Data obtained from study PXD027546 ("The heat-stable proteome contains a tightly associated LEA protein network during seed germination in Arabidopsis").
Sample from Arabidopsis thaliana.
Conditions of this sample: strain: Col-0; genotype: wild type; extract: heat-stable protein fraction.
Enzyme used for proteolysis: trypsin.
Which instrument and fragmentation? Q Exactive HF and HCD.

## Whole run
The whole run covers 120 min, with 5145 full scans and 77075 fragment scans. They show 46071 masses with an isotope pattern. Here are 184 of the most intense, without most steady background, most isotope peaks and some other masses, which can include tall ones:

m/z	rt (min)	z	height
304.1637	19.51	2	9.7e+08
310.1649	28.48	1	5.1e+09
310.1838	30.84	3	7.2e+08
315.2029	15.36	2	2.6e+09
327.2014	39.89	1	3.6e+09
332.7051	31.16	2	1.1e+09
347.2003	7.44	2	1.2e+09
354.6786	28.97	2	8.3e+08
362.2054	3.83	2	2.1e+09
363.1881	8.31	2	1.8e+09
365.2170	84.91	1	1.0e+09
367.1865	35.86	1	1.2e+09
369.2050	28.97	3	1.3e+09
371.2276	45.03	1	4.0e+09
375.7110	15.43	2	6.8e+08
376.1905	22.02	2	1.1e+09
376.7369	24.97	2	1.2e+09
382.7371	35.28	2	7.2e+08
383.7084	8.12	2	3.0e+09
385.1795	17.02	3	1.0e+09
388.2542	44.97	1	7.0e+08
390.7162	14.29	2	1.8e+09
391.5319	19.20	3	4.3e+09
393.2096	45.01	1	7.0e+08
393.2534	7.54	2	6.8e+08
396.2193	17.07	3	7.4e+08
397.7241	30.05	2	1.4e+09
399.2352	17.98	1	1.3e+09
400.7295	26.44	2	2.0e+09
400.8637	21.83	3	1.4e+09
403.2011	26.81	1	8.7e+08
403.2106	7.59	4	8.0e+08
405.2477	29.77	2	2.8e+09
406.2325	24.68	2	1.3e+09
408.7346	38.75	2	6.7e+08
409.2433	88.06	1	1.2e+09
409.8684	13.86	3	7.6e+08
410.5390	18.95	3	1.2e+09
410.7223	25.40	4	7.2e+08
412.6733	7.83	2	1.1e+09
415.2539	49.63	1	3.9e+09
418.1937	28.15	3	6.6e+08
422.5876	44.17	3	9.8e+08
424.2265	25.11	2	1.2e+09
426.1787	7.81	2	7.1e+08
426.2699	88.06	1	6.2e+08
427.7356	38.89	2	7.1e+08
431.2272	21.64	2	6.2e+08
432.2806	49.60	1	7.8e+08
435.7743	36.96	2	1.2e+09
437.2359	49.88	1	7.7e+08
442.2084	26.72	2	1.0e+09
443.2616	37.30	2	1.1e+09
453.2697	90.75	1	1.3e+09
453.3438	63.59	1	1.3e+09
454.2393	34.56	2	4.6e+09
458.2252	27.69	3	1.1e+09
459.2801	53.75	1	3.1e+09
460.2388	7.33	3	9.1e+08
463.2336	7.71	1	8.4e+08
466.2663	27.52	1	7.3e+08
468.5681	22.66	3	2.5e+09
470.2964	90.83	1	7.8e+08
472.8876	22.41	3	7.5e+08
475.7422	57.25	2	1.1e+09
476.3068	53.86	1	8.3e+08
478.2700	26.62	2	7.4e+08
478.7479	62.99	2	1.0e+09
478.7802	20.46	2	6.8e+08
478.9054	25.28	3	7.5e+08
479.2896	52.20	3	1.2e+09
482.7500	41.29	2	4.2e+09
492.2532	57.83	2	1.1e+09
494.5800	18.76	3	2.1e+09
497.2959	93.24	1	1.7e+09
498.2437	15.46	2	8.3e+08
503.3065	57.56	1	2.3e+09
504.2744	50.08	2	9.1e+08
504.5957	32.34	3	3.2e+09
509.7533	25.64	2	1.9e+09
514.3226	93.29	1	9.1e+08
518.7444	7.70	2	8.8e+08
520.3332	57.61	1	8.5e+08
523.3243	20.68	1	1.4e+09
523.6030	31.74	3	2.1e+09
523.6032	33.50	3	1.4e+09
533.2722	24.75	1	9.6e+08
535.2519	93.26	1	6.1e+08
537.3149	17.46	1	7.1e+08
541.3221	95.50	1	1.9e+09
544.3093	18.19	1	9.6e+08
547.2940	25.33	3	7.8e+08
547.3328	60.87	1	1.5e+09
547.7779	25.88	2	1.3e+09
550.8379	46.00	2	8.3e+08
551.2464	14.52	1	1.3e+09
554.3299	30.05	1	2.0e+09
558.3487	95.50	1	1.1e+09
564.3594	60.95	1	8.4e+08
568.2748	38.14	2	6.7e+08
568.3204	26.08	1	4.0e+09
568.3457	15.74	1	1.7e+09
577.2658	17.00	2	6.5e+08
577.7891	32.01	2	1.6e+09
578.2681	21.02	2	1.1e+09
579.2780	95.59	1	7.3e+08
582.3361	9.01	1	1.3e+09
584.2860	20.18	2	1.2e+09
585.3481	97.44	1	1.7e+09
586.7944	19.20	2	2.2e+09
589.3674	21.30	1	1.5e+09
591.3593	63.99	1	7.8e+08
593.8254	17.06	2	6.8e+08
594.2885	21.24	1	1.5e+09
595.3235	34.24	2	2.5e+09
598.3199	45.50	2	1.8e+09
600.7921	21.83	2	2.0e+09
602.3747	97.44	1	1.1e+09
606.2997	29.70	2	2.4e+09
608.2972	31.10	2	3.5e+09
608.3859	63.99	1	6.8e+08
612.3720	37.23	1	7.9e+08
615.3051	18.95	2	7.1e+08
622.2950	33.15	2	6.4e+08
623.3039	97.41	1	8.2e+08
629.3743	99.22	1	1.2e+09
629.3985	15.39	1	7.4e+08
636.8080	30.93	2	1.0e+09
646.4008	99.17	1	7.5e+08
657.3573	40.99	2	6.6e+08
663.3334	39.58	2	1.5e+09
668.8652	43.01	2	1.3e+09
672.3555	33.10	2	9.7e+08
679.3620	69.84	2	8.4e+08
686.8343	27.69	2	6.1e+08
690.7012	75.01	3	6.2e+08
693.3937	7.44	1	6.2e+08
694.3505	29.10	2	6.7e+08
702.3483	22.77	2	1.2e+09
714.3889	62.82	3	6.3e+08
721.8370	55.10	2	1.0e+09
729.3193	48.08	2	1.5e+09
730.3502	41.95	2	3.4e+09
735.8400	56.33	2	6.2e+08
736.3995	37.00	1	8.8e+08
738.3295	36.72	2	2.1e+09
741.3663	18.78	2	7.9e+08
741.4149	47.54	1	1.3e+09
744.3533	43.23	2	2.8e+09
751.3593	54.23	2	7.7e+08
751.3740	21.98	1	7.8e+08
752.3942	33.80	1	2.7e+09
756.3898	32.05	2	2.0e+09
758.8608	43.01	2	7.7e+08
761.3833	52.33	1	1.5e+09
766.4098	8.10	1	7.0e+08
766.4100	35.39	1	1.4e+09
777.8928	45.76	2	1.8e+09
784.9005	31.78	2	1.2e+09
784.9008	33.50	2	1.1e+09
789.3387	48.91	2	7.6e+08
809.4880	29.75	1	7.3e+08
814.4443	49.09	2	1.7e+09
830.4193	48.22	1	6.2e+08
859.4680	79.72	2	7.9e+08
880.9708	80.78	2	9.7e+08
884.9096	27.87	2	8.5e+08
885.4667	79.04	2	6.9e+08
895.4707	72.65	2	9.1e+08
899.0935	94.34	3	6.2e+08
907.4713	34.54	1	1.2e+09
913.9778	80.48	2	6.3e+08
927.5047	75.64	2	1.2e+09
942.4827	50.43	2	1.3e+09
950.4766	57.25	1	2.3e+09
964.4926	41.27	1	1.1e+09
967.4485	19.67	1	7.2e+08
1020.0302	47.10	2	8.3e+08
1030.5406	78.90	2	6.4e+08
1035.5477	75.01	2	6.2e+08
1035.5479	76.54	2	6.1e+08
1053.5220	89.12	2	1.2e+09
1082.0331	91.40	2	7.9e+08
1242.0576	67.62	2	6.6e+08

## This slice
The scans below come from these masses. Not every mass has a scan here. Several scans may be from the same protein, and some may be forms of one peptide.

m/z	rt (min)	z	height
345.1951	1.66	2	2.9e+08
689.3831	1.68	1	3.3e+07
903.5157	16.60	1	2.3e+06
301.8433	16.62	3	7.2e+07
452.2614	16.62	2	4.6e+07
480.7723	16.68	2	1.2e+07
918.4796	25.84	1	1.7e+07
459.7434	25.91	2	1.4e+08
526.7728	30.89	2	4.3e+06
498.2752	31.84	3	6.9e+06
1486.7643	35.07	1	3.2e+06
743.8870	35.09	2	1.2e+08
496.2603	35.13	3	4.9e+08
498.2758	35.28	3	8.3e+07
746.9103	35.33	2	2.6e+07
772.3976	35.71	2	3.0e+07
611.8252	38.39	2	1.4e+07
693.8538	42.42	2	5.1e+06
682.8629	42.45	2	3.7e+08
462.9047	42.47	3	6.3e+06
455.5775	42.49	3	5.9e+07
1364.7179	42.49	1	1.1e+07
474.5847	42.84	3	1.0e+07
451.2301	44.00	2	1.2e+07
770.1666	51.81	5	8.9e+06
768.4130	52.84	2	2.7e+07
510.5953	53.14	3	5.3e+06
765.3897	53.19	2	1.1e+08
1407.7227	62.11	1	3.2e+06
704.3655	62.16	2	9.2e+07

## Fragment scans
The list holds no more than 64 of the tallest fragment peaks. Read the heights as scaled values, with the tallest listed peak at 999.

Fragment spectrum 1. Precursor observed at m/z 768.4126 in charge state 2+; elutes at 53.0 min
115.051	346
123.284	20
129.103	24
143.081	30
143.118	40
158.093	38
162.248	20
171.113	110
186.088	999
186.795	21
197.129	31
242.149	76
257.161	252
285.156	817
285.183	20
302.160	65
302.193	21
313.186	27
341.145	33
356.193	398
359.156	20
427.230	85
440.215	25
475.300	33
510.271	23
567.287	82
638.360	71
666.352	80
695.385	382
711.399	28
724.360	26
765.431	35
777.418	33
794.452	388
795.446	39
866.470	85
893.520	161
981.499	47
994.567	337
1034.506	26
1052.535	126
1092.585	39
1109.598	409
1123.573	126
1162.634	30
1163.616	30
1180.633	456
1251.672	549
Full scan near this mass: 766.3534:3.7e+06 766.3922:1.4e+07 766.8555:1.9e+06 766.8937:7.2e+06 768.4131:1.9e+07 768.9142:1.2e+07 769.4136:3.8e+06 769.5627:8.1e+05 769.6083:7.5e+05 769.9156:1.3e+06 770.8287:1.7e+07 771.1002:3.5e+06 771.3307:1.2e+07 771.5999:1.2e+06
Labelled peaks:
| m/z | ion |
|---|---|
| 115.051 | b1 |
| 129.103 | y1-H2O |
| 143.081 | int(AA) |
| 143.118 | int(AV-CO) |
| 158.093 | a2 |
| 171.113 | int(AV) |
| 186.088 | b2 |
| 242.149 | int(AVA) |
| 257.161 | a3 |
| 285.156 | b3 |
| 313.186 | int(AVAA) |
| 356.193 | b4 |
| 359.156 | int(AADT) |
| 427.230 | b5 |
| 475.300 | y4 |
| 638.360 | y5 |
| 695.385 | y6 |
| 711.399 | y14^2 |
| 724.360 | b8-H2O |
| 794.452 | y7 |
| 893.520 | y8 |
| 994.567 | y9 |
| 1109.598 | y10 |
| 1162.634 | y11-H2O |
| 1163.616 | y11-NH3 |
| 1180.633 | y11 |
| 1251.672 | y12 |
Suggested sequence: (+43.01)-AAVAADTVVGYTARK (fairly confident)

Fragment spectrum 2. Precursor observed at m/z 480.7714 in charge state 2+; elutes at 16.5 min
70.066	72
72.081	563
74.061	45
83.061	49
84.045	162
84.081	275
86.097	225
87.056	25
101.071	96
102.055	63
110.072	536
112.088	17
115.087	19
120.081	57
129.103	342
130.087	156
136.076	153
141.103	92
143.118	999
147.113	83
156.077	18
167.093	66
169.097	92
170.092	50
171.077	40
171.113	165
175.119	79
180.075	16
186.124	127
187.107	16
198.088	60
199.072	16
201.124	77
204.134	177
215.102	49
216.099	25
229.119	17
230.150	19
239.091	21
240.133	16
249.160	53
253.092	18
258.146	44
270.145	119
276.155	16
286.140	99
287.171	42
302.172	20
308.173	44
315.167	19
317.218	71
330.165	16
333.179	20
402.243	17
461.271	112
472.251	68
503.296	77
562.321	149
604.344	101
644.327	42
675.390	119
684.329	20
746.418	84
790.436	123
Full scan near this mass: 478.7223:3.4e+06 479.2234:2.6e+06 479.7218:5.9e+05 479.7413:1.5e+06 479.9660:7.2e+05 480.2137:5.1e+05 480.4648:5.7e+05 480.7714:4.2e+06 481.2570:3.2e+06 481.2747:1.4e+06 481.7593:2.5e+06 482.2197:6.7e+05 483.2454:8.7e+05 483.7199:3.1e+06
Labelled peaks:
| m/z | ion |
|---|---|
| 72.081 | imm. V |
| 74.061 | imm. T |
| 84.045 | imm. E-H2O |
| 84.081 | imm. K-NH3 |
| 86.097 | imm. L/I |
| 102.055 | imm. E |
| 129.103 | y1-H2O |
| 130.087 | y1-NH3 |
| 143.118 | a2 |
| 147.113 | y1 |
| 171.113 | b2 |
| 187.107 | int(VD-CO) |
| 201.124 | int(DL-CO) |
| 215.102 | int(VD) |
| 229.119 | int(DL) |
| 258.146 | a3 |
| 276.155 | y2 |
| 286.140 | b3 |
| 287.171 | int(TK(+57.02)) |
| 315.167 | int(K(+57.02)E) |
| 330.165 | int(DLT) |
| 461.271 | y3 |
| 562.321 | y4 |
| 790.436 | y6 |
Suggested sequence: AVDLTK(+57.02)EK (tentative); AVDLTKE(+57.02)K (doubtful)
Same sequence; the site is what is uncertain.

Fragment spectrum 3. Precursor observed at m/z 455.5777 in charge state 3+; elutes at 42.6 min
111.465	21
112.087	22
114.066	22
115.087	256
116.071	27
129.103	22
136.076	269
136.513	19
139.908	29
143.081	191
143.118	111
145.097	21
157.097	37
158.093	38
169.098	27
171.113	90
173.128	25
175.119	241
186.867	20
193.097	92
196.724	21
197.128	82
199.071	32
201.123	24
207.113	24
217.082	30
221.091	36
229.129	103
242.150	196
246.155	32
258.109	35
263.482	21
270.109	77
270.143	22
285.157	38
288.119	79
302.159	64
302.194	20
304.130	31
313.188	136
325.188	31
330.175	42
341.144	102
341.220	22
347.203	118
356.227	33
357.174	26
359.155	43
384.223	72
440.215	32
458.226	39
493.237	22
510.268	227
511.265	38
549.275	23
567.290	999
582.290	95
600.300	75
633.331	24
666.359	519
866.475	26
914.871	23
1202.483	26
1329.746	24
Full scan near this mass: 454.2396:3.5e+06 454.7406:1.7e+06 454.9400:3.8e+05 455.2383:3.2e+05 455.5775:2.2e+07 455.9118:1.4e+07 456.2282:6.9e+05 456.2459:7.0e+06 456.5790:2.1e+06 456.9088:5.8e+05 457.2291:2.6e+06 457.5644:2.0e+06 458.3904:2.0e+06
Labelled peaks:
| m/z | ion |
|---|---|
| 112.087 | imm. R-NH3 |
| 115.087 | a2 |
| 129.103 | int(VG-CO) |
| 136.076 | imm. Y |
| 143.081 | b2 |
| 143.118 | int(AV-CO) |
| 157.097 | int(VG) |
| 158.093 | y1-NH3 |
| 171.113 | int(AV) |
| 173.128 | int(TV-CO) |
| 175.119 | y1 |
| 193.097 | int(GY-CO) |
| 199.071 | int(DT-H2O) |
| 201.123 | int(TV) |
| 217.082 | int(DT) |
| 221.091 | int(GY) |
| 229.129 | y2-NH3 |
| 242.150 | b3 |
| 246.155 | y2 |
| 258.109 | int(AAD) |
| 270.109 | int(ADT-H2O) |
| 288.119 | int(ADT) |
| 313.188 | b4 |
| 330.175 | y3-NH3 |
| 347.203 | y3 |
| 359.155 | int(AADT) |
| 384.223 | b5 |
| 493.237 | y4-NH3 |
| 510.268 | y4 |
| 549.275 | y5-H2O |
| 567.290 | y5 |
| 582.290 | b7-H2O |
| 600.300 | b7 |
| 666.359 | y6 |
| 866.475 | y8 |
Suggested sequence: AAVAADTVVGYTAR (confident)

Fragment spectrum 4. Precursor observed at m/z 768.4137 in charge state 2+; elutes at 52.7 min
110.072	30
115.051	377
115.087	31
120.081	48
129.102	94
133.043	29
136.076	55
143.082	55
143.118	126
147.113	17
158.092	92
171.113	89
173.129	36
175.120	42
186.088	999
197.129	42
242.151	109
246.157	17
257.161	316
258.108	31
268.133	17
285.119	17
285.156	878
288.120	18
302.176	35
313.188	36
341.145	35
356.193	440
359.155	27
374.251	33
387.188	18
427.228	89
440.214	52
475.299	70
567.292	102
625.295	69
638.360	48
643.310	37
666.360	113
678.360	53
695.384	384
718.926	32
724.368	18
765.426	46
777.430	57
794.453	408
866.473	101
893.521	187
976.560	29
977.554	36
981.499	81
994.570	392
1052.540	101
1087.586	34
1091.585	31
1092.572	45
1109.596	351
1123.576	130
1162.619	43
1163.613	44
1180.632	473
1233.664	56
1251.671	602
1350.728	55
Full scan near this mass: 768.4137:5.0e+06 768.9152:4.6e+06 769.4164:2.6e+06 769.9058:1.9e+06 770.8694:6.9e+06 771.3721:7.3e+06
Same precursor as scan 1 and at about the same time. The peaks in common include scan 1's y5, y6, y7, y8, y9, y10, y11 and y12.
Labelled peaks:
| m/z | ion |
|---|---|
| 115.051 | b1 |
| 115.087 | int(AA-CO) |
| 129.102 | y1-H2O |
| 136.076 | imm. Y |
| 143.082 | int(AA) |
| 143.118 | int(AV-CO) |
| 147.113 | y1 |
| 158.092 | a2 |
| 171.113 | int(AV) |
| 186.088 | b2 |
| 242.151 | int(AVA) |
| 257.161 | a3 |
| 258.108 | int(AAD) |
| 285.156 | b3 |
| 288.120 | int(ADT) |
| 313.188 | int(AVAA) |
| 356.193 | b4 |
| 359.155 | int(AADT) |
| 374.251 | y3 |
| 387.188 | int(ADTV) |
| 427.228 | b5 |
| 475.299 | y4 |
| 625.295 | b7-H2O |
| 638.360 | y5 |
| 643.310 | b7 |
| 678.360 | y6-NH3 |
| 695.384 | y6 |
| 724.368 | b8-H2O |
| 777.430 | y7-NH3 |
| 794.453 | y7 |
| 893.521 | y8 |
| 976.560 | y9-H2O |
| 977.554 | y9-H2O M+1 |
| 994.570 | y9 |
| 1091.585 | y10-H2O |
| 1092.572 | y10-NH3 |
| 1109.596 | y10 |
| 1162.619 | y11-H2O |
| 1163.613 | y11-NH3 |
| 1180.632 | y11 |
| 1233.664 | y12-H2O |
| 1251.671 | y12 |
| 1350.728 | y13 |
Suggested sequence: (+43.01)-AAVAADTVVGYTARK (fairly confident)

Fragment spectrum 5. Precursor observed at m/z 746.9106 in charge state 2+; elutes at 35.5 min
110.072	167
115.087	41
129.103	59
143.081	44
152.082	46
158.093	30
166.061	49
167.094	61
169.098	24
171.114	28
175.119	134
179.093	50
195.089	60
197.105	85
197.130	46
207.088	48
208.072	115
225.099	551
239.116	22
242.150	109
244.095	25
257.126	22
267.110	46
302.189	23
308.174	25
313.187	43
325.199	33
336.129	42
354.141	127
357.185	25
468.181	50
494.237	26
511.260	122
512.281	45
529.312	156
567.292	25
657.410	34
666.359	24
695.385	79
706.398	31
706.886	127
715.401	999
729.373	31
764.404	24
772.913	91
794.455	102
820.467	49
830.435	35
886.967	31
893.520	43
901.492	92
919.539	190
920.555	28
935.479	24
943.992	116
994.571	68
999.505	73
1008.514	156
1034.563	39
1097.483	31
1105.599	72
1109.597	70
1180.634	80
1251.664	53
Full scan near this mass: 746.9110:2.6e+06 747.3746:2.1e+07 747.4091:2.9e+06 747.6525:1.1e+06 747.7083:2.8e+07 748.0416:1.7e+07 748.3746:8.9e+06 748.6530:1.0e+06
Against scan 1, this peptide measures about 43.00 Da lighter. The peaks in common include scan 1's y6, y7, y8, y9, y10, y11 and y12. Shifted by that mass: scan 1's b2 to 143.081, b3 to 242.150, b4 to 313.187.
Labelled peaks:
| m/z | ion |
|---|---|
| 115.087 | a2 |
| 129.103 | y1-H2O |
| 143.081 | b2 |
| 242.150 | b3 |
| 313.187 | b4 |
| 695.385 | y6 |
| 794.455 | y7 |
| 893.520 | y8 |
| 994.571 | y9 |
| 1109.597 | y10 |
| 1180.634 | y11 |
| 1251.664 | y12 |
Suggested sequence: AAVAADTVVGYTARK (fairly confident)
Another precursor seems to contribute: SHENIDDPARADVYKPSLGR/3 at m/z 747.37, with y1 175.119, b2 225.099, b3 354.141, b4 468.181, y5 529.312, y6 657.410, y7 820.467, y8 919.539, y9 1034.563, y10 1105.599

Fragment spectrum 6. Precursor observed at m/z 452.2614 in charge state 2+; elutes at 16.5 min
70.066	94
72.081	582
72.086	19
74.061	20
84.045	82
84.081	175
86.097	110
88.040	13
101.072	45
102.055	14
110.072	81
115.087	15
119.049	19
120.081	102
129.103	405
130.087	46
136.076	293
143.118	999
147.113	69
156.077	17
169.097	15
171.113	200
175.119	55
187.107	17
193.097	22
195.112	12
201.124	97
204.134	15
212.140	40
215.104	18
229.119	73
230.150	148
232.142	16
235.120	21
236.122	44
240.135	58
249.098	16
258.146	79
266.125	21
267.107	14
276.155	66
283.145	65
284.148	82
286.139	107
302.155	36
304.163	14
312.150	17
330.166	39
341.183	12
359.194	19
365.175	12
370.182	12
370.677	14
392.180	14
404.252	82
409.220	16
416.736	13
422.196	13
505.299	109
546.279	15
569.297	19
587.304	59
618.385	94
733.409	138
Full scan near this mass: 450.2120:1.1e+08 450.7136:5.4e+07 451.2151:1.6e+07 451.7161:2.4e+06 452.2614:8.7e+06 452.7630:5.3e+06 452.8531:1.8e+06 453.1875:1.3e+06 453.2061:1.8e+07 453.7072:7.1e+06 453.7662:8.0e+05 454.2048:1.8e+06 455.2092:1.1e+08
Labelled peaks:
| m/z | ion |
|---|---|
| 72.081 | imm. V |
| 74.061 | imm. T |
| 84.045 | imm. E-H2O |
| 84.081 | imm. K-NH3 |
| 86.097 | imm. L/I |
| 88.040 | imm. D |
| 102.055 | imm. E |
| 129.103 | y1-H2O |
| 130.087 | y1-NH3 |
| 143.118 | a2 |
| 147.113 | y1 |
| 171.113 | b2 |
| 187.107 | int(VD-CO) |
| 201.124 | int(DL-CO) |
| 212.140 | int(TK-H2O) |
| 215.104 | int(VD) |
| 229.119 | int(DL) |
| 230.150 | int(TK) |
| 258.146 | a3 |
| 276.155 | y2 |
| 286.139 | b3 |
| 330.166 | int(DLT) |
| 341.183 | int(TKE-H2O) |
| 359.194 | int(TKE) |
| 404.252 | y3 |
| 416.736 | y7^2 |
| 505.299 | y4 |
| 618.385 | y5 |
| 733.409 | y6 |
Suggested sequence: AVDLTKEK (confident)

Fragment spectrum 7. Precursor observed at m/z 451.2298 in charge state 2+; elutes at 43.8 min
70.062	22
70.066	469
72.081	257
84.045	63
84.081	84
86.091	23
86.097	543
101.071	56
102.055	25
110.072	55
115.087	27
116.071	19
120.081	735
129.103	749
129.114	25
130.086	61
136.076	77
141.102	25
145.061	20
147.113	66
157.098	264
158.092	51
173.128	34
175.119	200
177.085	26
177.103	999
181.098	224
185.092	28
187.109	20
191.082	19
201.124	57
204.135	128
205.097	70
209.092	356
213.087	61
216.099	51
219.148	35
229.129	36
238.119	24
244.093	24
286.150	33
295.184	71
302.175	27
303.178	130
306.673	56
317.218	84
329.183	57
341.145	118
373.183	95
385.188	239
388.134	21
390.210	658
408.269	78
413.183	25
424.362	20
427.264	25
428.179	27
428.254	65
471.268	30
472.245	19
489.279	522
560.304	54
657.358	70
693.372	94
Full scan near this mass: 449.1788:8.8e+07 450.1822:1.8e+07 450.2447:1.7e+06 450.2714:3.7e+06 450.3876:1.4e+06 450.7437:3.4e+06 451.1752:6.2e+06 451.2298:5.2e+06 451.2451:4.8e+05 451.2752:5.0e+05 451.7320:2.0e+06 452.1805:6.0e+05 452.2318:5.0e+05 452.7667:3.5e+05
Labelled peaks:
| m/z | ion |
|---|---|
| 70.066 | imm. P |
| 72.081 | imm. V |
| 84.045 | a1 |
| 101.071 | imm. Q |
| 120.081 | imm. F |
| 129.114 | imm. R |
| 145.061 | int(SG) |
| 158.092 | y1-NH3 |
| 175.119 | y1 |
| 177.103 | int(GF-CO) |
| 181.098 | a2 |
| 187.109 | int(VS) |
| 191.082 | b2-H2O |
| 205.097 | int(GF) |
| 209.092 | b2 |
| 216.099 | int(SGA) |
| 229.129 | y2-NH3 |
| 238.119 | a3 |
| 286.150 | y3-NH3 |
| 303.178 | y3 |
| 373.183 | y4-NH3 |
| 385.188 | a4 |
| 390.210 | y4 |
| 413.183 | b4 |
| 471.268 | y5-H2O |
| 489.279 | y5 |
| 693.372 | y7 |
Suggested sequence: (-17.03)-QPGFVSGAR (confident)

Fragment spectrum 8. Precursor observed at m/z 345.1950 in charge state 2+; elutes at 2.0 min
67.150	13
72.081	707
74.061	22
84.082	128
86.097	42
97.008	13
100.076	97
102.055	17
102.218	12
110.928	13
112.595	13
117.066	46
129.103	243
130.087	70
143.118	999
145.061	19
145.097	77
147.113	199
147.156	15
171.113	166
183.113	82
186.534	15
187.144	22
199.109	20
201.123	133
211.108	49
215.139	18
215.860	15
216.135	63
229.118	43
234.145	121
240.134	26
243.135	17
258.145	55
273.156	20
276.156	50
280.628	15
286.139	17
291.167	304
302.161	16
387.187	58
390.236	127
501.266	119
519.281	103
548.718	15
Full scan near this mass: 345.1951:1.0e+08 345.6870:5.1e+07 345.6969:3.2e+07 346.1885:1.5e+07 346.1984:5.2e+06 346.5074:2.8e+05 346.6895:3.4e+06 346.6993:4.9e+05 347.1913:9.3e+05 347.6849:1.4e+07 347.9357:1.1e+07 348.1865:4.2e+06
Labelled peaks:
| m/z | ion |
|---|---|
| 72.081 | imm. V |
| 84.082 | imm. K-NH3 |
| 102.055 | imm. E |
| 117.066 | int(GS-CO) |
| 129.103 | y1-H2O |
| 130.087 | y1-NH3 |
| 143.118 | a2 |
| 145.061 | int(GS) |
| 147.113 | y1 |
| 171.113 | b2 |
| 201.123 | int(VE-CO) |
| 211.108 | int(VE-H2O) |
| 216.135 | y2-H2O |
| 229.118 | int(VE) |
| 234.145 | y2 |
| 273.156 | y3-H2O |
| 286.139 | int(EVG) |
| 291.167 | y3 |
| 390.236 | y4 |
| 501.266 | y5-H2O |
| 519.281 | y5 |
Suggested sequence: AVEVGSK (fairly confident)

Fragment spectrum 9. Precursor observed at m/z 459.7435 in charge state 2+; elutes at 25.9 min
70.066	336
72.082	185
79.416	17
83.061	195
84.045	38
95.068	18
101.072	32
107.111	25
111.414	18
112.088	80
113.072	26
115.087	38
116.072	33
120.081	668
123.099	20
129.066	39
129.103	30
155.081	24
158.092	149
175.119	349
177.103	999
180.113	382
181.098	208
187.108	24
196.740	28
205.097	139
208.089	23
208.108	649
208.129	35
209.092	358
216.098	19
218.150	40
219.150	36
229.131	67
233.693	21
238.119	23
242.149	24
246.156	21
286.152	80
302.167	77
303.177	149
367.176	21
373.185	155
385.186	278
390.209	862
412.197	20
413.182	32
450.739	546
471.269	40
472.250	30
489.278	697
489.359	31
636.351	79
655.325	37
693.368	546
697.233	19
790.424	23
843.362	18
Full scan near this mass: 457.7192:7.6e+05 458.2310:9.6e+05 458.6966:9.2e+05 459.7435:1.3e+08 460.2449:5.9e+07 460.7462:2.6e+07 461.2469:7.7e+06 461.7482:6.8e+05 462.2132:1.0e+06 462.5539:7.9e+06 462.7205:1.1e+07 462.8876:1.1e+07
Against scan 7, this peptide measures about 17.03 Da heavier. Shared peaks include that scan's y1, y3, y4, y5 and y7.
Labelled peaks:
| m/z | ion |
|---|---|
| 70.066 | imm. P |
| 72.082 | imm. V |
| 84.045 | imm. Q-NH3 |
| 101.072 | a1 |
| 112.088 | imm. R-NH3 |
| 120.081 | imm. F |
| 129.066 | int(GA) |
| 155.081 | int(PG) |
| 158.092 | y1-NH3 |
| 175.119 | y1 |
| 177.103 | int(GF-CO) |
| 187.108 | int(VS) |
| 205.097 | int(GF) |
| 208.108 | b2-H2O |
| 209.092 | b2-NH3 |
| 216.098 | int(SGA) |
| 229.131 | y2-NH3 |
| 246.156 | y2 |
| 286.152 | y3-NH3 |
| 303.177 | y3 |
| 373.185 | y4-NH3 |
| 390.209 | y4 |
| 412.197 | b4-H2O |
| 413.182 | b4-NH3 |
| 450.739 | p-H2O^2 |
| 471.269 | y5-H2O |
| 472.250 | y5-NH3 |
| 489.278 | y5 |
| 636.351 | y6 |
| 655.325 | b7-H2O |
| 693.368 | y7 |
| 790.424 | y8 |
Suggested sequence: QPGFVSGAR (confident)

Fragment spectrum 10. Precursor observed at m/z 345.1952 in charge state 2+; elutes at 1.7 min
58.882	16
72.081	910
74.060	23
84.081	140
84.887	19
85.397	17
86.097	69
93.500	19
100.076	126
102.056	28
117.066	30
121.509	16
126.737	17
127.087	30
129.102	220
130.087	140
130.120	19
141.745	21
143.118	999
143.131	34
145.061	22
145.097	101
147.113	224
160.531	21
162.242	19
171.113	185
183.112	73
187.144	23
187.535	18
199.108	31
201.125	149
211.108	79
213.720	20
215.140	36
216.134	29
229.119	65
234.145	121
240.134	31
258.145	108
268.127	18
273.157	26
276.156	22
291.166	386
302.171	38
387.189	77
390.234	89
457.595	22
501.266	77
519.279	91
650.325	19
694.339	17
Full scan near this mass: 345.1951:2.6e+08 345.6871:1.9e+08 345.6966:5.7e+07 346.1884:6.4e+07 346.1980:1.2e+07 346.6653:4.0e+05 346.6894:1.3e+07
Same precursor as scan 8 and at about the same time. Shared peaks include scan 8's b2, y1, y2, y3, y4 and y5.
Labelled peaks:
| m/z | ion |
|---|---|
| 72.081 | imm. V |
| 84.081 | imm. K-NH3 |
| 102.056 | imm. E |
| 117.066 | int(GS-CO) |
| 129.102 | y1-H2O |
| 130.087 | y1-NH3 |
| 143.118 | a2 |
| 145.061 | int(GS) |
| 147.113 | y1 |
| 171.113 | b2 |
| 201.125 | int(VE-CO) |
| 211.108 | int(VE-H2O) |
| 216.134 | y2-H2O |
| 229.119 | int(VE) |
| 234.145 | y2 |
| 273.157 | y3-H2O |
| 291.166 | y3 |
| 390.234 | y4 |
| 501.266 | y5-H2O |
| 519.279 | y5 |
Suggested sequence: AVEVGSK (fairly confident)

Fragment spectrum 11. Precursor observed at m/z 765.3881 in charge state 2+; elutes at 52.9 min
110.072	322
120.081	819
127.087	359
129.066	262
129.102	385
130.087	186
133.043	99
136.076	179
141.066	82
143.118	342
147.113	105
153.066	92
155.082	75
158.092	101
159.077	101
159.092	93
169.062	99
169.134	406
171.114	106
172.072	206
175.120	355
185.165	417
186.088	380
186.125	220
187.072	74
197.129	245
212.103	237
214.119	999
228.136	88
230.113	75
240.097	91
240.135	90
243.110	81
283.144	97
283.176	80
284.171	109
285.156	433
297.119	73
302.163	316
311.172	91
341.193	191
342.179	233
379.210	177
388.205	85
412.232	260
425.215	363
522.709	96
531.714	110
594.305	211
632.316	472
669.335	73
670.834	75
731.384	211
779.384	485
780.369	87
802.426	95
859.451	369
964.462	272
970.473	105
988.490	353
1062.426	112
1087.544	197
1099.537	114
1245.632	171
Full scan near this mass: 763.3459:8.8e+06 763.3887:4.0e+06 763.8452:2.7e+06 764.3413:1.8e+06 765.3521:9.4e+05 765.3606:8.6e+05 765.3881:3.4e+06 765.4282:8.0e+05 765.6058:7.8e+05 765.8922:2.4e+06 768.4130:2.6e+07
Labelled peaks:
| m/z | ion |
|---|---|
| 110.072 | imm. H |
| 129.066 | int(AG) |
| 129.102 | y1-H2O |
| 130.087 | y1-NH3 |
| 136.076 | imm. Y |
| 141.066 | int(GT-H2O) |
| 143.118 | int(VA-CO) |
| 147.113 | y1 |
| 159.077 | int(GT) |
| 169.062 | int(EG-H2O) |
| 171.114 | int(VA) |
| 186.125 | a2 |
| 187.072 | int(EG) |
| 212.103 | int(AGT-H2O) |
| 214.119 | b2 |
| 228.136 | int(VAG) |
| 230.113 | int(AGT) |
| 284.171 | y2 |
| 285.156 | b3 |
| 341.193 | y3 |
| 342.179 | b4 |
| 412.232 | y4 |
| 425.215 | b5-H2O |
| 632.316 | y6 |
| 731.384 | y7 |
| 802.426 | y8 |
| 859.451 | y9 |
| 970.473 | y10-H2O |
| 988.490 | y10 |
| 1087.544 | y11 |
| 1245.632 | y13 |
Suggested sequence: (+43.01)-AVAGTVEGAVGYAGHK (fairly confident)

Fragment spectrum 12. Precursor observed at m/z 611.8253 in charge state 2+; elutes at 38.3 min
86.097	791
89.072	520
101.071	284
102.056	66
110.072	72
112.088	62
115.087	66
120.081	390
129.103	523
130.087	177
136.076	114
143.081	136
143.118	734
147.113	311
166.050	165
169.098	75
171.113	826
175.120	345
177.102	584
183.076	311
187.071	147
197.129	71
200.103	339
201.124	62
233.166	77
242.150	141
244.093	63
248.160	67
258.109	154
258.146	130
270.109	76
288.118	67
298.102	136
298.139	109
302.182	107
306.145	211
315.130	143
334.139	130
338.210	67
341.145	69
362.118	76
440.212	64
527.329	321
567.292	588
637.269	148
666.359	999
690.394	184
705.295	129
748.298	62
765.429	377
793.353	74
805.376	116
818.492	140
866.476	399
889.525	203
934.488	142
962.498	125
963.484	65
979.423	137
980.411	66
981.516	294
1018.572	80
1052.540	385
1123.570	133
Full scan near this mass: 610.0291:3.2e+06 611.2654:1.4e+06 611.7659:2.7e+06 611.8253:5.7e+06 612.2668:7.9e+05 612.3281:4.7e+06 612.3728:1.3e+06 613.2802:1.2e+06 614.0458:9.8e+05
Relative to scan 3, the neutral mass is about 142.08 Da lighter. Recurring here: that scan's y1, y5, y6 and y8. Shifted by that mass: that scan's b4 to 171.113 (b2 here), b5 to 242.150 (b3 here).
Labelled peaks:
| m/z | ion |
|---|---|
| 112.088 | imm. R-NH3 |
| 136.076 | imm. Y |
| 143.118 | a2 |
| 171.113 | b2 |
| 175.120 | y1 |
| 242.150 | b3 |
| 258.109 | int(AAD) |
| 270.109 | int(ADT-H2O) |
| 288.118 | int(ADT) |
| 440.212 | b5-H2O |
| 567.292 | y5 |
| 666.359 | y6 |
| 765.429 | y7 |
| 866.476 | y8 |
| 963.484 | y9-H2O |
| 981.516 | y9 |
| 1052.540 | y10 |
| 1123.570 | y11 |
Suggested sequence: VAADTVVGYTAR (confident)

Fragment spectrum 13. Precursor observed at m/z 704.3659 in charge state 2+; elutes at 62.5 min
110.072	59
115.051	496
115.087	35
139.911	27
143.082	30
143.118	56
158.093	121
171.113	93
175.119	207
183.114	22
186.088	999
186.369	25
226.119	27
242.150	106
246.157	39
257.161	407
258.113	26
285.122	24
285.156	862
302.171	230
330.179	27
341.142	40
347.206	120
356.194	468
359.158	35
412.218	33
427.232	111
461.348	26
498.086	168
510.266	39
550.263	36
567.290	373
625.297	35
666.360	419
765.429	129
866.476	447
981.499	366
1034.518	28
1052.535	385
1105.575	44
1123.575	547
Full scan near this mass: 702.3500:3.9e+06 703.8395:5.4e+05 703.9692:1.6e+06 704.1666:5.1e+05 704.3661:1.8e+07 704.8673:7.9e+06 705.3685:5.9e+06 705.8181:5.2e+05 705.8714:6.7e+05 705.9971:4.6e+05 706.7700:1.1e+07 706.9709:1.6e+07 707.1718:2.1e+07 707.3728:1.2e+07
Relative to scan 3, the neutral mass is about 43.01 Da heavier. Shared peaks include scan 3's y1, y2, y3, y4, y5, y6 and y8. Shifted by that mass: that scan's b2 to 186.088, b3 to 285.156, b4 to 356.194, b5 to 427.232.
Labelled peaks:
| m/z | ion |
|---|---|
| 115.051 | b1 |
| 115.087 | int(AA-CO) |
| 143.082 | int(AA) |
| 143.118 | int(AV-CO) |
| 158.093 | a2 |
| 171.113 | int(AV) |
| 175.119 | y1 |
| 186.088 | b2 |
| 242.150 | int(AVA) |
| 246.157 | y2 |
| 257.161 | a3 |
| 285.156 | b3 |
| 330.179 | y3-NH3 |
| 347.206 | y3 |
| 356.194 | b4 |
| 359.158 | int(AADT) |
| 427.232 | b5 |
| 510.266 | y4 |
| 550.263 | y5-NH3 |
| 567.290 | y5 |
| 625.297 | b7-H2O |
| 666.360 | y6 |
| 765.429 | y7 |
| 866.476 | y8 |
| 981.499 | y9 |
| 1034.518 | y10-H2O |
| 1052.535 | y10 |
| 1105.575 | y11-H2O |
| 1123.575 | y11 |
Suggested sequence: (+43.01)-AAVAADTVVGYTAR (fairly confident)

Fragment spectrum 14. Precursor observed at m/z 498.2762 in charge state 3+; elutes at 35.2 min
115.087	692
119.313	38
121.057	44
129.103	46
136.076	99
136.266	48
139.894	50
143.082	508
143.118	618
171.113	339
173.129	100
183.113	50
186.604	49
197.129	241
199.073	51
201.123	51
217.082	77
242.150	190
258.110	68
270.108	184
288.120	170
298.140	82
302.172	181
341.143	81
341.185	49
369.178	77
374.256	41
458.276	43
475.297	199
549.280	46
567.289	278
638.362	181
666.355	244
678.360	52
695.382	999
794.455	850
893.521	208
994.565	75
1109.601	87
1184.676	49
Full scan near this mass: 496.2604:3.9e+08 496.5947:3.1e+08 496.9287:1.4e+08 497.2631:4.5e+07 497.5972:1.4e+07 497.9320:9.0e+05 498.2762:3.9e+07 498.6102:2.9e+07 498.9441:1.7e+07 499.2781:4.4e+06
Same neutral mass as scan 5, in a different charge state and at about the same time. Shared peaks include that scan's b2, b3, y6, y7, y8, y9 and y10.
Labelled peaks:
| m/z | ion |
|---|---|
| 115.087 | a2 |
| 129.103 | y1-H2O |
| 136.076 | imm. Y |
| 143.082 | b2 |
| 143.118 | int(AV-CO) |
| 171.113 | int(AV) |
| 173.129 | int(TV-CO) |
| 183.113 | int(TV-H2O) |
| 199.073 | int(DT-H2O) |
| 201.123 | int(TV) |
| 217.082 | int(DT) |
| 242.150 | b3 |
| 258.110 | int(AAD) |
| 270.108 | int(ADT-H2O) |
| 288.120 | int(ADT) |
| 374.256 | y3 |
| 458.276 | y4-NH3 |
| 475.297 | y4 |
| 638.362 | y5 |
| 678.360 | y6-NH3 |
| 695.382 | y6 |
| 794.455 | y7 |
| 893.521 | y8 |
| 994.565 | y9 |
| 1109.601 | y10 |
Suggested sequence: AAVAADTVVGYTARK (confident)

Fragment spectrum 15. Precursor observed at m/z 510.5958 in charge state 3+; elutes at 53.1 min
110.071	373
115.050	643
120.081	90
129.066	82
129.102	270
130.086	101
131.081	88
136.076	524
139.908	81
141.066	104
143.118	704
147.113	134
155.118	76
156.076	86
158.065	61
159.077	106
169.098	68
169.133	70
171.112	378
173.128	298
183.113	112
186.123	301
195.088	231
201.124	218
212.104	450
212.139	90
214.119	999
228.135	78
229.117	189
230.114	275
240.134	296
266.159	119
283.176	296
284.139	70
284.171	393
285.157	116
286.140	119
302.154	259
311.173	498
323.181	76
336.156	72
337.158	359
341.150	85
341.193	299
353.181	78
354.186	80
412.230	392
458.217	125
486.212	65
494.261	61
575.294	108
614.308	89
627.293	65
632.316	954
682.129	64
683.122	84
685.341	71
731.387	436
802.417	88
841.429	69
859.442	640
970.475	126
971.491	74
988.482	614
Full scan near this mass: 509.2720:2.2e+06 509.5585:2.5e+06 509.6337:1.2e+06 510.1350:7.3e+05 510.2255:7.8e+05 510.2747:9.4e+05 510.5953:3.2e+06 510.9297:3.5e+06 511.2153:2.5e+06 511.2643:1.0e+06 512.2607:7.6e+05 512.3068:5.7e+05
Same neutral mass as scan 11, in a different charge state and at about the same time. The peaks in common include scan 11's y2, y3, y4, y6, y7, y8, y9 and y10.
Labelled peaks:
| m/z | ion |
|---|---|
| 110.071 | imm. H |
| 115.050 | b1 |
| 129.066 | int(AG) |
| 129.102 | y1-H2O |
| 130.086 | y1-NH3 |
| 131.081 | int(GT-CO) |
| 136.076 | imm. Y |
| 141.066 | int(GT-H2O) |
| 143.118 | int(VA-CO) |
| 147.113 | y1 |
| 159.077 | int(GT) |
| 171.112 | int(VA) |
| 173.128 | int(TV-CO) |
| 183.113 | int(TV-H2O) |
| 186.123 | a2 |
| 195.088 | int(GH) |
| 201.124 | int(TV) |
| 212.104 | int(AGT-H2O) |
| 214.119 | b2 |
| 228.135 | int(VAG) |
| 229.117 | int(VE) |
| 230.114 | int(AGT) |
| 266.159 | y2-H2O |
| 284.171 | y2 |
| 285.157 | b3 |
| 286.140 | int(VEG) |
| 323.181 | y3-H2O |
| 341.193 | y3 |
| 412.230 | y4 |
| 575.294 | y5 |
| 614.308 | y13-H2O^2 |
| 632.316 | y6 |
| 731.387 | y7 |
| 802.417 | y8 |
| 859.442 | y9 |
| 970.475 | y10-H2O |
| 988.482 | y10 |
Suggested sequence: (+43.01)-AVAGTVEGAVGYAGHK (fairly confident)

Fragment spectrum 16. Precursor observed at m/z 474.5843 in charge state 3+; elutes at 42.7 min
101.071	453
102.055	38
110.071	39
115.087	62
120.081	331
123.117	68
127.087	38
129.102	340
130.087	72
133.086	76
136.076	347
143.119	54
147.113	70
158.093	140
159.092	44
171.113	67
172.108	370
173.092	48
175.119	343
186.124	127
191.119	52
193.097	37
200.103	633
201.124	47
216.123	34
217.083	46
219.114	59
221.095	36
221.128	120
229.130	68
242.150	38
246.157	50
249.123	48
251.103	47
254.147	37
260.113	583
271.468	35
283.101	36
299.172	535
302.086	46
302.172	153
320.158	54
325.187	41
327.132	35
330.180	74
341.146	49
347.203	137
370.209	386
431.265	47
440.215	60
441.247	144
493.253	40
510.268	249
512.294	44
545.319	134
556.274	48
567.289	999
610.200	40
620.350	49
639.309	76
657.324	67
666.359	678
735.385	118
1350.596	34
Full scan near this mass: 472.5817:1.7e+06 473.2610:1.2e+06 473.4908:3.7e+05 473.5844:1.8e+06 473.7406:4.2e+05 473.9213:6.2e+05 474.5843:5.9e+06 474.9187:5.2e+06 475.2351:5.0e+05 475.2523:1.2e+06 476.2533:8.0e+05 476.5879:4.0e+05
Relative to scan 3, the neutral mass is about 57.02 Da heavier. The peaks in common include scan 3's y1, y2, y3, y4, y5 and y6. Moved by the same mass: scan 3's b2 to 200.103, b3 to 299.172, b4 to 370.209, b5 to 441.247, b7 to 657.324.
Labelled peaks:
| m/z | ion |
|---|---|
| 101.071 | a1 |
| 136.076 | imm. Y |
| 143.119 | int(AV-CO) |
| 158.093 | y1-NH3 |
| 171.113 | int(AV) |
| 172.108 | a2 |
| 173.092 | int(TA) |
| 175.119 | y1 |
| 193.097 | int(GY-CO) |
| 200.103 | b2 |
| 201.124 | int(TV) |
| 217.083 | int(DT) |
| 221.095 | int(GY) |
| 229.130 | y2-NH3 |
| 242.150 | int(AVA) |
| 246.157 | y2 |
| 299.172 | b3 |
| 320.158 | int(VGY) |
| 330.180 | y3-NH3 |
| 347.203 | y3 |
| 370.209 | b4 |
| 441.247 | b5 |
| 510.268 | y4 |
| 556.274 | b6 |
| 567.289 | y5 |
| 639.309 | b7-H2O |
| 657.324 | b7 |
| 666.359 | y6 |
Suggested sequence: (+57.02)-AAVAADTVVGYTAR (leaning)

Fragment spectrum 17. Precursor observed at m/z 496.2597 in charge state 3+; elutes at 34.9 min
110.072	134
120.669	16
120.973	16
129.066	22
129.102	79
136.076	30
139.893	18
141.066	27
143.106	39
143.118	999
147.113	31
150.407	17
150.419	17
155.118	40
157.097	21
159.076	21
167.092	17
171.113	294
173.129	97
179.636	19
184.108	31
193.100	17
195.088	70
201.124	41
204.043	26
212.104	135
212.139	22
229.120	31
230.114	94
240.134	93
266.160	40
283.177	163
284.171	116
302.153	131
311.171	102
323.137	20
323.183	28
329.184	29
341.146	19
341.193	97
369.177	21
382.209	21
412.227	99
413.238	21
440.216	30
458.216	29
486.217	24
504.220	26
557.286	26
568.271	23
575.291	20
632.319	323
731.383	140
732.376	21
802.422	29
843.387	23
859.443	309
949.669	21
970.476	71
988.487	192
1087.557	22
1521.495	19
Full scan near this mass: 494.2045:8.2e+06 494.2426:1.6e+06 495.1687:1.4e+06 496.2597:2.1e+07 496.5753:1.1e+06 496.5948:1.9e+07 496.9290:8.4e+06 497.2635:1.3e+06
Relative to scan 11, the neutral mass is about 43.00 Da lighter. Recurring here: scan 11's y3, y4, y6, y7, y8, y9, y10 and y11. Shifted by that mass: that scan's b2 to 171.113.
Labelled peaks:
| m/z | ion |
|---|---|
| 110.072 | imm. H |
| 129.066 | int(AG) |
| 129.102 | y1-H2O |
| 136.076 | imm. Y |
| 141.066 | int(GT-H2O) |
| 143.118 | a2 |
| 147.113 | y1 |
| 157.097 | int(VG) |
| 159.076 | int(GT) |
| 167.092 | int(GH-CO) |
| 171.113 | b2 |
| 173.129 | int(TV-CO) |
| 195.088 | int(GH) |
| 201.124 | int(TV) |
| 212.104 | int(AGT-H2O) |
| 229.120 | int(VE) |
| 230.114 | int(AGT) |
| 266.160 | y2-H2O |
| 284.171 | y2 |
| 323.183 | y3-H2O |
| 329.184 | int(VAGT) |
| 341.193 | y3 |
| 382.209 | b5-H2O |
| 412.227 | y4 |
| 575.291 | y5 |
| 632.319 | y6 |
| 731.383 | y7 |
| 802.422 | y8 |
| 859.443 | y9 |
| 970.476 | y10-H2O |
| 988.487 | y10 |
| 1087.557 | y11 |
Suggested sequence: AVAGTVEGAVGYAGHK (confident)

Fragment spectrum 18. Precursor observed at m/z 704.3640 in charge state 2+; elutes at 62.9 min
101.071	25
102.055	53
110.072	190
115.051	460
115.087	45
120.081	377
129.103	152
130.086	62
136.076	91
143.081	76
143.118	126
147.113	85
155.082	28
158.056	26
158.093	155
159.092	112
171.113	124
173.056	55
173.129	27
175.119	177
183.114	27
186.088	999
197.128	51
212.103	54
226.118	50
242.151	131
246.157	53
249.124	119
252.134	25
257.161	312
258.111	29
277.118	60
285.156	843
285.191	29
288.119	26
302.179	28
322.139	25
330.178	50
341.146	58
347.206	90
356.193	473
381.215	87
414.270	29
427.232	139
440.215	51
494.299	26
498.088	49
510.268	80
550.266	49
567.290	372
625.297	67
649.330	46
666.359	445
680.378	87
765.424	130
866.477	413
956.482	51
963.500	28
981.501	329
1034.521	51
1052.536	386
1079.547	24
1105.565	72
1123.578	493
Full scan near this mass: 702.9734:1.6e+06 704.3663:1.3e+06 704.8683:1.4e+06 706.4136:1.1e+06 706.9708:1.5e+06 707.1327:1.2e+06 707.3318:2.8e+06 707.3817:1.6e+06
Same precursor as scan 13 and at about the same time. The peaks in common include that scan's y4, y5, y6, y7, y8, y9, y10 and y11.
Labelled peaks:
| m/z | ion |
|---|---|
| 115.051 | b1 |
| 115.087 | int(AA-CO) |
| 136.076 | imm. Y |
| 143.081 | int(AA) |
| 143.118 | int(AV-CO) |
| 158.093 | a2 |
| 171.113 | int(AV) |
| 175.119 | y1 |
| 186.088 | b2 |
| 242.151 | int(AVA) |
| 246.157 | y2 |
| 257.161 | a3 |
| 258.111 | int(AAD) |
| 285.156 | b3 |
| 288.119 | int(ADT) |
| 322.139 | int(GYT) |
| 330.178 | y3-NH3 |
| 347.206 | y3 |
| 356.193 | b4 |
| 427.232 | b5 |
| 510.268 | y4 |
| 550.266 | y5-NH3 |
| 567.290 | y5 |
| 625.297 | b7-H2O |
| 649.330 | y6-NH3 |
| 666.359 | y6 |
| 765.424 | y7 |
| 866.477 | y8 |
| 963.500 | y9-H2O |
| 981.501 | y9 |
| 1034.521 | y10-H2O |
| 1052.536 | y10 |
| 1105.565 | y11-H2O |
| 1123.578 | y11 |
Suggested sequence: (+43.01)-AAVAADTVVGYTAR (fairly confident)

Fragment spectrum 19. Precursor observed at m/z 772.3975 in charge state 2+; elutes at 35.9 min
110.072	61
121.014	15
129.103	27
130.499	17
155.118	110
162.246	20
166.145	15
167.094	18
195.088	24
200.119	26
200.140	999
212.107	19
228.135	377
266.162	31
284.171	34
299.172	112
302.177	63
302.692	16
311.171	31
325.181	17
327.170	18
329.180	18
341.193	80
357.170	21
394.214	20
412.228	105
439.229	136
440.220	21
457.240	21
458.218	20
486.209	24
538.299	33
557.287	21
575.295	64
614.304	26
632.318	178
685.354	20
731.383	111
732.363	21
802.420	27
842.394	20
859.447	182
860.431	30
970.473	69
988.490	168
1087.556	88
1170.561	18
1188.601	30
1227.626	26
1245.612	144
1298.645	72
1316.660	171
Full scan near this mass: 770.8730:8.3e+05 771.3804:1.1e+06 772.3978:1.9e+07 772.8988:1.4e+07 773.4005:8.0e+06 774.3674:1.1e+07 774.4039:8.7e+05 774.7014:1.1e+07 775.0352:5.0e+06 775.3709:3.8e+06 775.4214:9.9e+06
Relative to scan 17, the neutral mass is about 57.02 Da heavier. The peaks in common include scan 17's y4, y5, y6, y7, y8, y9, y10 and y11. Moved by the same mass: that scan's b2 to 228.135.
Labelled peaks:
| m/z | ion |
|---|---|
| 110.072 | imm. H |
| 129.103 | y1-H2O |
| 167.094 | int(GH-CO) |
| 195.088 | int(GH) |
| 200.140 | a2 |
| 228.135 | b2 |
| 266.162 | y2-H2O |
| 284.171 | y2 |
| 299.172 | b3 |
| 329.180 | int(VAGT) |
| 341.193 | y3 |
| 412.228 | y4 |
| 439.229 | b5-H2O |
| 457.240 | b5 |
| 538.299 | b6-H2O |
| 575.295 | y5 |
| 614.304 | y13-H2O^2 |
| 632.318 | y6 |
| 685.354 | b7 |
| 731.383 | y7 |
| 802.420 | y8 |
| 859.447 | y9 |
| 970.473 | y10-H2O |
| 988.490 | y10 |
| 1087.556 | y11 |
| 1188.601 | y12 |
| 1227.626 | y13-H2O |
| 1245.612 | y13 |
| 1298.645 | y14-H2O |
| 1316.660 | y14 |
Suggested sequence: (+57.02)-AVAGTVEGAVGYAGHK (leaning)

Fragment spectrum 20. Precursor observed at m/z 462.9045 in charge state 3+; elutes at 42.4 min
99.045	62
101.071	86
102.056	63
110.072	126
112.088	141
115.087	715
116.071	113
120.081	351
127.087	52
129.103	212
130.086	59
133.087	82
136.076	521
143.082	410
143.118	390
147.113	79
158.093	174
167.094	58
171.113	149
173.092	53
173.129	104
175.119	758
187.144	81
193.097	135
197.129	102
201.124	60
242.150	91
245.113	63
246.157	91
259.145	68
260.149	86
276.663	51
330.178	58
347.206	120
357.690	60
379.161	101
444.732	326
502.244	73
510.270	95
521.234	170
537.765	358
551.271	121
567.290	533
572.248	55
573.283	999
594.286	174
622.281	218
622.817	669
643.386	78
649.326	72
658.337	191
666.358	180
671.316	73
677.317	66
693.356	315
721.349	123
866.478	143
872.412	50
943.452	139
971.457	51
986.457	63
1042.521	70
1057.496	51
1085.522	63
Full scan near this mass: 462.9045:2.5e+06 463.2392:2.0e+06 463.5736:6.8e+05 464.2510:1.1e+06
Compared with scan 3, this peptide measures about 21.98 Da heavier. The peaks in common include scan 3's b3, y1, y2, y3, y4, y5, y6 and y8. Moved by the same mass: scan 3's b7 to 622.281.
Labelled peaks:
| m/z | ion |
|---|---|
| 112.088 | imm. R-NH3 |
| 115.087 | a2 |
| 136.076 | imm. Y |
| 143.082 | b2 |
| 143.118 | int(AV-CO) |
| 158.093 | y1-NH3 |
| 171.113 | int(AV) |
| 173.092 | int(TA) |
| 173.129 | int(TV-CO) |
| 175.119 | y1 |
| 201.124 | int(TV) |
| 242.150 | b3 |
| 246.157 | y2 |
| 330.178 | y3-NH3 |
| 347.206 | y3 |
| 379.161 | int(VAAD(+21.98)) |
| 502.244 | y9^2 |
| 510.270 | y4 |
| 521.234 | b6 |
| 537.765 | y10^2 |
| 567.290 | y5 |
| 573.283 | y11^2 |
| 594.286 | a7 |
| 622.281 | b7 |
| 622.817 | y12^2 |
| 649.326 | y6-NH3 |
| 658.337 | y13^2 |
| 666.358 | y6 |
| 693.356 | a8 |
| 721.349 | b8 |
| 866.478 | y8 |
| 986.457 | y9-NH3 |
| 1057.496 | y10-NH3 |
Suggested sequence: AAVAADTVVGYTAR + a sodium ion in place of a proton (+21.982 Da) (site open) (fairly confident)

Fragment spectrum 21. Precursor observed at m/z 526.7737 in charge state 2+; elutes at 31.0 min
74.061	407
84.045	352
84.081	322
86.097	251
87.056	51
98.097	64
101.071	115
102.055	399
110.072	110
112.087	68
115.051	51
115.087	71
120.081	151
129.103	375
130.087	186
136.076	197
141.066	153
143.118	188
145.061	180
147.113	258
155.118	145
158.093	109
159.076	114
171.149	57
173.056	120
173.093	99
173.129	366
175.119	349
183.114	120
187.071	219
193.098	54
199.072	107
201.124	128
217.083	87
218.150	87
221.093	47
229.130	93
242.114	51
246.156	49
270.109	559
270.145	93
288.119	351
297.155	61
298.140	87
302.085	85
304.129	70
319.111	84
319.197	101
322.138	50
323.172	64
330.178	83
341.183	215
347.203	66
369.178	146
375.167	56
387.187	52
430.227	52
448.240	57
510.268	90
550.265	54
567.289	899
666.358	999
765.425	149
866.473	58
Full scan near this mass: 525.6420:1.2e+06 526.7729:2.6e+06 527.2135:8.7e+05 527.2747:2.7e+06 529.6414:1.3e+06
Relative to scan 12, this peptide measures about 170.10 Da lighter. Recurring here: that scan's y1, y5, y6, y7 and y8.
Labelled peaks:
| m/z | ion |
|---|---|
| 74.061 | imm. T |
| 112.087 | imm. R-NH3 |
| 136.076 | imm. Y |
| 158.093 | y1-NH3 |
| 159.076 | a2 |
| 173.093 | int(TA) |
| 173.129 | int(TV-CO) |
| 175.119 | y1 |
| 183.114 | int(TV-H2O) |
| 187.071 | b2 |
| 193.098 | int(GY-CO) |
| 199.072 | int(DT-H2O) |
| 201.124 | int(TV) |
| 217.083 | int(DT) |
| 221.093 | int(GY) |
| 229.130 | y2-NH3 |
| 246.156 | y2 |
| 270.109 | b3-H2O |
| 288.119 | b3 |
| 304.129 | int(GYT-H2O) |
| 322.138 | int(GYT) |
| 330.178 | y3-NH3 |
| 347.203 | y3 |
| 369.178 | b4-H2O |
| 387.187 | b4 |
| 510.268 | y4 |
| 550.265 | y5-NH3 |
| 567.289 | y5 |
| 666.358 | y6 |
| 765.425 | y7 |
| 866.473 | y8 |
Suggested sequence: ADTVVGYTAR (confident)

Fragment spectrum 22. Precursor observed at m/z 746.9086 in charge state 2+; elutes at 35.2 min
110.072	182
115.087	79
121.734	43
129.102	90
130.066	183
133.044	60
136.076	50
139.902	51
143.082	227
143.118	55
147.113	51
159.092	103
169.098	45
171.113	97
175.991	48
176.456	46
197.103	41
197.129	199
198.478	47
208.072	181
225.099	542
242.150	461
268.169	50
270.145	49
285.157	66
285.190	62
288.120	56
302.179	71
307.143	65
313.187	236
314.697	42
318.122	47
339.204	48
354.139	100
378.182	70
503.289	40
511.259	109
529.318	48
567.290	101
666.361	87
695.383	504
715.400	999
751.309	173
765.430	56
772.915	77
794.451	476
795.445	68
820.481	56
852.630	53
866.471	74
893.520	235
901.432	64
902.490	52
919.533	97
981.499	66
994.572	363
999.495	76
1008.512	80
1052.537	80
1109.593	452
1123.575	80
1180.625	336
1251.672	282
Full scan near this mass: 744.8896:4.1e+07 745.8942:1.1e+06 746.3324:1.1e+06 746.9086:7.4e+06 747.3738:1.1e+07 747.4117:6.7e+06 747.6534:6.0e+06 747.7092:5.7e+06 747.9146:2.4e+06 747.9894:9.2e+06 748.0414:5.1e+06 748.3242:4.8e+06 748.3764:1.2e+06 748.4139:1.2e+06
Same precursor as scan 5 and at about the same time. The peaks in common include scan 5's b4, y6, y7, y8, y9, y10, y11 and y12.
Labelled peaks:
| m/z | ion |
|---|---|
| 115.087 | a2 |
| 129.102 | y1-H2O |
| 136.076 | imm. Y |
| 143.082 | b2 |
| 143.118 | int(AV-CO) |
| 147.113 | y1 |
| 171.113 | int(AV) |
| 242.150 | b3 |
| 285.190 | a4 |
| 288.120 | int(ADT) |
| 313.187 | b4 |
| 695.383 | y6 |
| 794.451 | y7 |
| 893.520 | y8 |
| 994.572 | y9 |
| 1109.593 | y10 |
| 1180.625 | y11 |
| 1251.672 | y12 |
Suggested sequence: AAVAADTVVGYTARK (confident)

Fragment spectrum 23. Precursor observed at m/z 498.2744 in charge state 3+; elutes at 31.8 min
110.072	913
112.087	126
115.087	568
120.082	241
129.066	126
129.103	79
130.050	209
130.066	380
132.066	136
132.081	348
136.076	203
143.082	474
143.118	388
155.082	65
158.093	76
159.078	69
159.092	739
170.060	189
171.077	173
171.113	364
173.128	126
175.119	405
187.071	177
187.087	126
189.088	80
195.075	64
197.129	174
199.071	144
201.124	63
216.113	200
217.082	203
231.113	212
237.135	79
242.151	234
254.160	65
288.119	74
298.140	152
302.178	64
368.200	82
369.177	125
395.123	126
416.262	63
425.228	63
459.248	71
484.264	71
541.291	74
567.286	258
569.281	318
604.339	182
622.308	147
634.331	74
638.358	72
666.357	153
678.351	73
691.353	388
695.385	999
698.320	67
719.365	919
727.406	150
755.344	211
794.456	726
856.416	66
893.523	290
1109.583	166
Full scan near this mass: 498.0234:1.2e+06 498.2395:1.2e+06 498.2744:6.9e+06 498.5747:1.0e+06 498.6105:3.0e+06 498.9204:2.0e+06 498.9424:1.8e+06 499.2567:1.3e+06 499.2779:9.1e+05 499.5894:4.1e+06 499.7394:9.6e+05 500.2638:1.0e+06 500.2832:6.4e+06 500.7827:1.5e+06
The same neutral mass as scan 22, in a different charge state, but 3 min earlier. The peaks in common include that scan's b2, b3, y6, y7 and y8.
Labelled peaks:
| m/z | ion |
|---|---|
| 112.087 | imm. R-NH3 |
| 115.087 | a2 |
| 129.103 | y1-H2O |
| 136.076 | imm. Y |
| 143.082 | b2 |
| 242.151 | b3 |
| 288.119 | int(ADT) |
| 638.358 | y5 |
| 678.351 | y6-NH3 |
| 695.385 | y6 |
| 794.456 | y7 |
| 893.523 | y8 |
Suggested sequence: AAVAADTVVGYTARK (confident)

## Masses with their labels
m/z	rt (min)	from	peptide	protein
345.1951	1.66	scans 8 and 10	AVEVGSK	hypothetical protein (A0A7G2EGW6)
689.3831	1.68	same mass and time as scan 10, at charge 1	AVEVGSK	hypothetical protein (A0A7G2EGW6)
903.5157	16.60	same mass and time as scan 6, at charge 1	AVDLTKEK	hypothetical protein (A0A7G2EGW6)
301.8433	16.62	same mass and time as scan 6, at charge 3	AVDLTKEK	hypothetical protein (A0A7G2EGW6)
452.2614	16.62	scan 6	AVDLTKEK	hypothetical protein (A0A7G2EGW6)
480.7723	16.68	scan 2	AVDLTK(+57.02)EK (only a guess)	hypothetical protein (A0A7G2EGW6), if the peptide is right
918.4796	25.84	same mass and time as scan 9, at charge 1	QPGFVSGAR	hypothetical protein (A0A7G2EGW6)
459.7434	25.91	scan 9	QPGFVSGAR	hypothetical protein (A0A7G2EGW6)
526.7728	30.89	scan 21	ADTVVGYTAR	hypothetical protein (A0A7G2EGW6)
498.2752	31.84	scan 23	AAVAADTVVGYTARK	hypothetical protein (A0A7G2EGW6)
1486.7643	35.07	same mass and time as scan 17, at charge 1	AVAGTVEGAVGYAGHK	hypothetical protein (A0A7G2EGW6)
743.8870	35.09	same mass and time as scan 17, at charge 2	AVAGTVEGAVGYAGHK	hypothetical protein (A0A7G2EGW6)
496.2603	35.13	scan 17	AVAGTVEGAVGYAGHK	hypothetical protein (A0A7G2EGW6)
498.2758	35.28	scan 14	AAVAADTVVGYTARK	hypothetical protein (A0A7G2EGW6)
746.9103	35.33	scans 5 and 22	AAVAADTVVGYTARK	hypothetical protein (A0A7G2EGW6)
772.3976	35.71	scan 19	(+57.02)-AVAGTVEGAVGYAGHK (uncertain)	hypothetical protein (A0A7G2EGW6), if the peptide is right
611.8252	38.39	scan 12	VAADTVVGYTAR	hypothetical protein (A0A7G2EGW6)
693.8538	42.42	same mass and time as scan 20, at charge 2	AAVAADTVVGYTAR and a sodium ion in place of a proton (+21.982 Da), position not fixed by the fragments	hypothetical protein (A0A7G2EGW6)
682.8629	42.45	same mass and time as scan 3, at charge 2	AAVAADTVVGYTAR	hypothetical protein (A0A7G2EGW6)
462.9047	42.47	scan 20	AAVAADTVVGYTAR with a sodium ion in place of a proton (+21.982 Da) (unlocalised)	hypothetical protein (A0A7G2EGW6)
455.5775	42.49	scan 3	AAVAADTVVGYTAR	hypothetical protein (A0A7G2EGW6)
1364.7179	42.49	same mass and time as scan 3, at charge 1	AAVAADTVVGYTAR	hypothetical protein (A0A7G2EGW6)
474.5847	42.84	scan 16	(+57.02)-AAVAADTVVGYTAR (uncertain)	hypothetical protein (A0A7G2EGW6), if the peptide is right
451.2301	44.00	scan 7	(-17.03)-QPGFVSGAR	hypothetical protein (A0A7G2EGW6)
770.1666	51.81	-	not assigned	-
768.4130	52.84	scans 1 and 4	(+43.01)-AAVAADTVVGYTARK	hypothetical protein (A0A7G2EGW6)
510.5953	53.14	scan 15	(+43.01)-AVAGTVEGAVGYAGHK	hypothetical protein (A0A7G2EGW6)
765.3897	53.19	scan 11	(+43.01)-AVAGTVEGAVGYAGHK	hypothetical protein (A0A7G2EGW6)
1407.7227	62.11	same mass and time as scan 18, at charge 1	(+43.01)-AAVAADTVVGYTAR	hypothetical protein (A0A7G2EGW6)
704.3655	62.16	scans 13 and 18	(+43.01)-AAVAADTVVGYTAR	hypothetical protein (A0A7G2EGW6)

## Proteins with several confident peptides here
- Scans 1, 3, 4, 5, 6, 7, 8, 9, 10, 11, 12, 13, 14, 15, 17, 18, 20, 21, 22 and 23: 8 peptides of hypothetical protein (AT9943_LOCUS9247, A0A7G2EGW6). These scans cover residues 753-798 and 818-826 of its 957 residues. Scans 2, 16 and 19 may belong here too.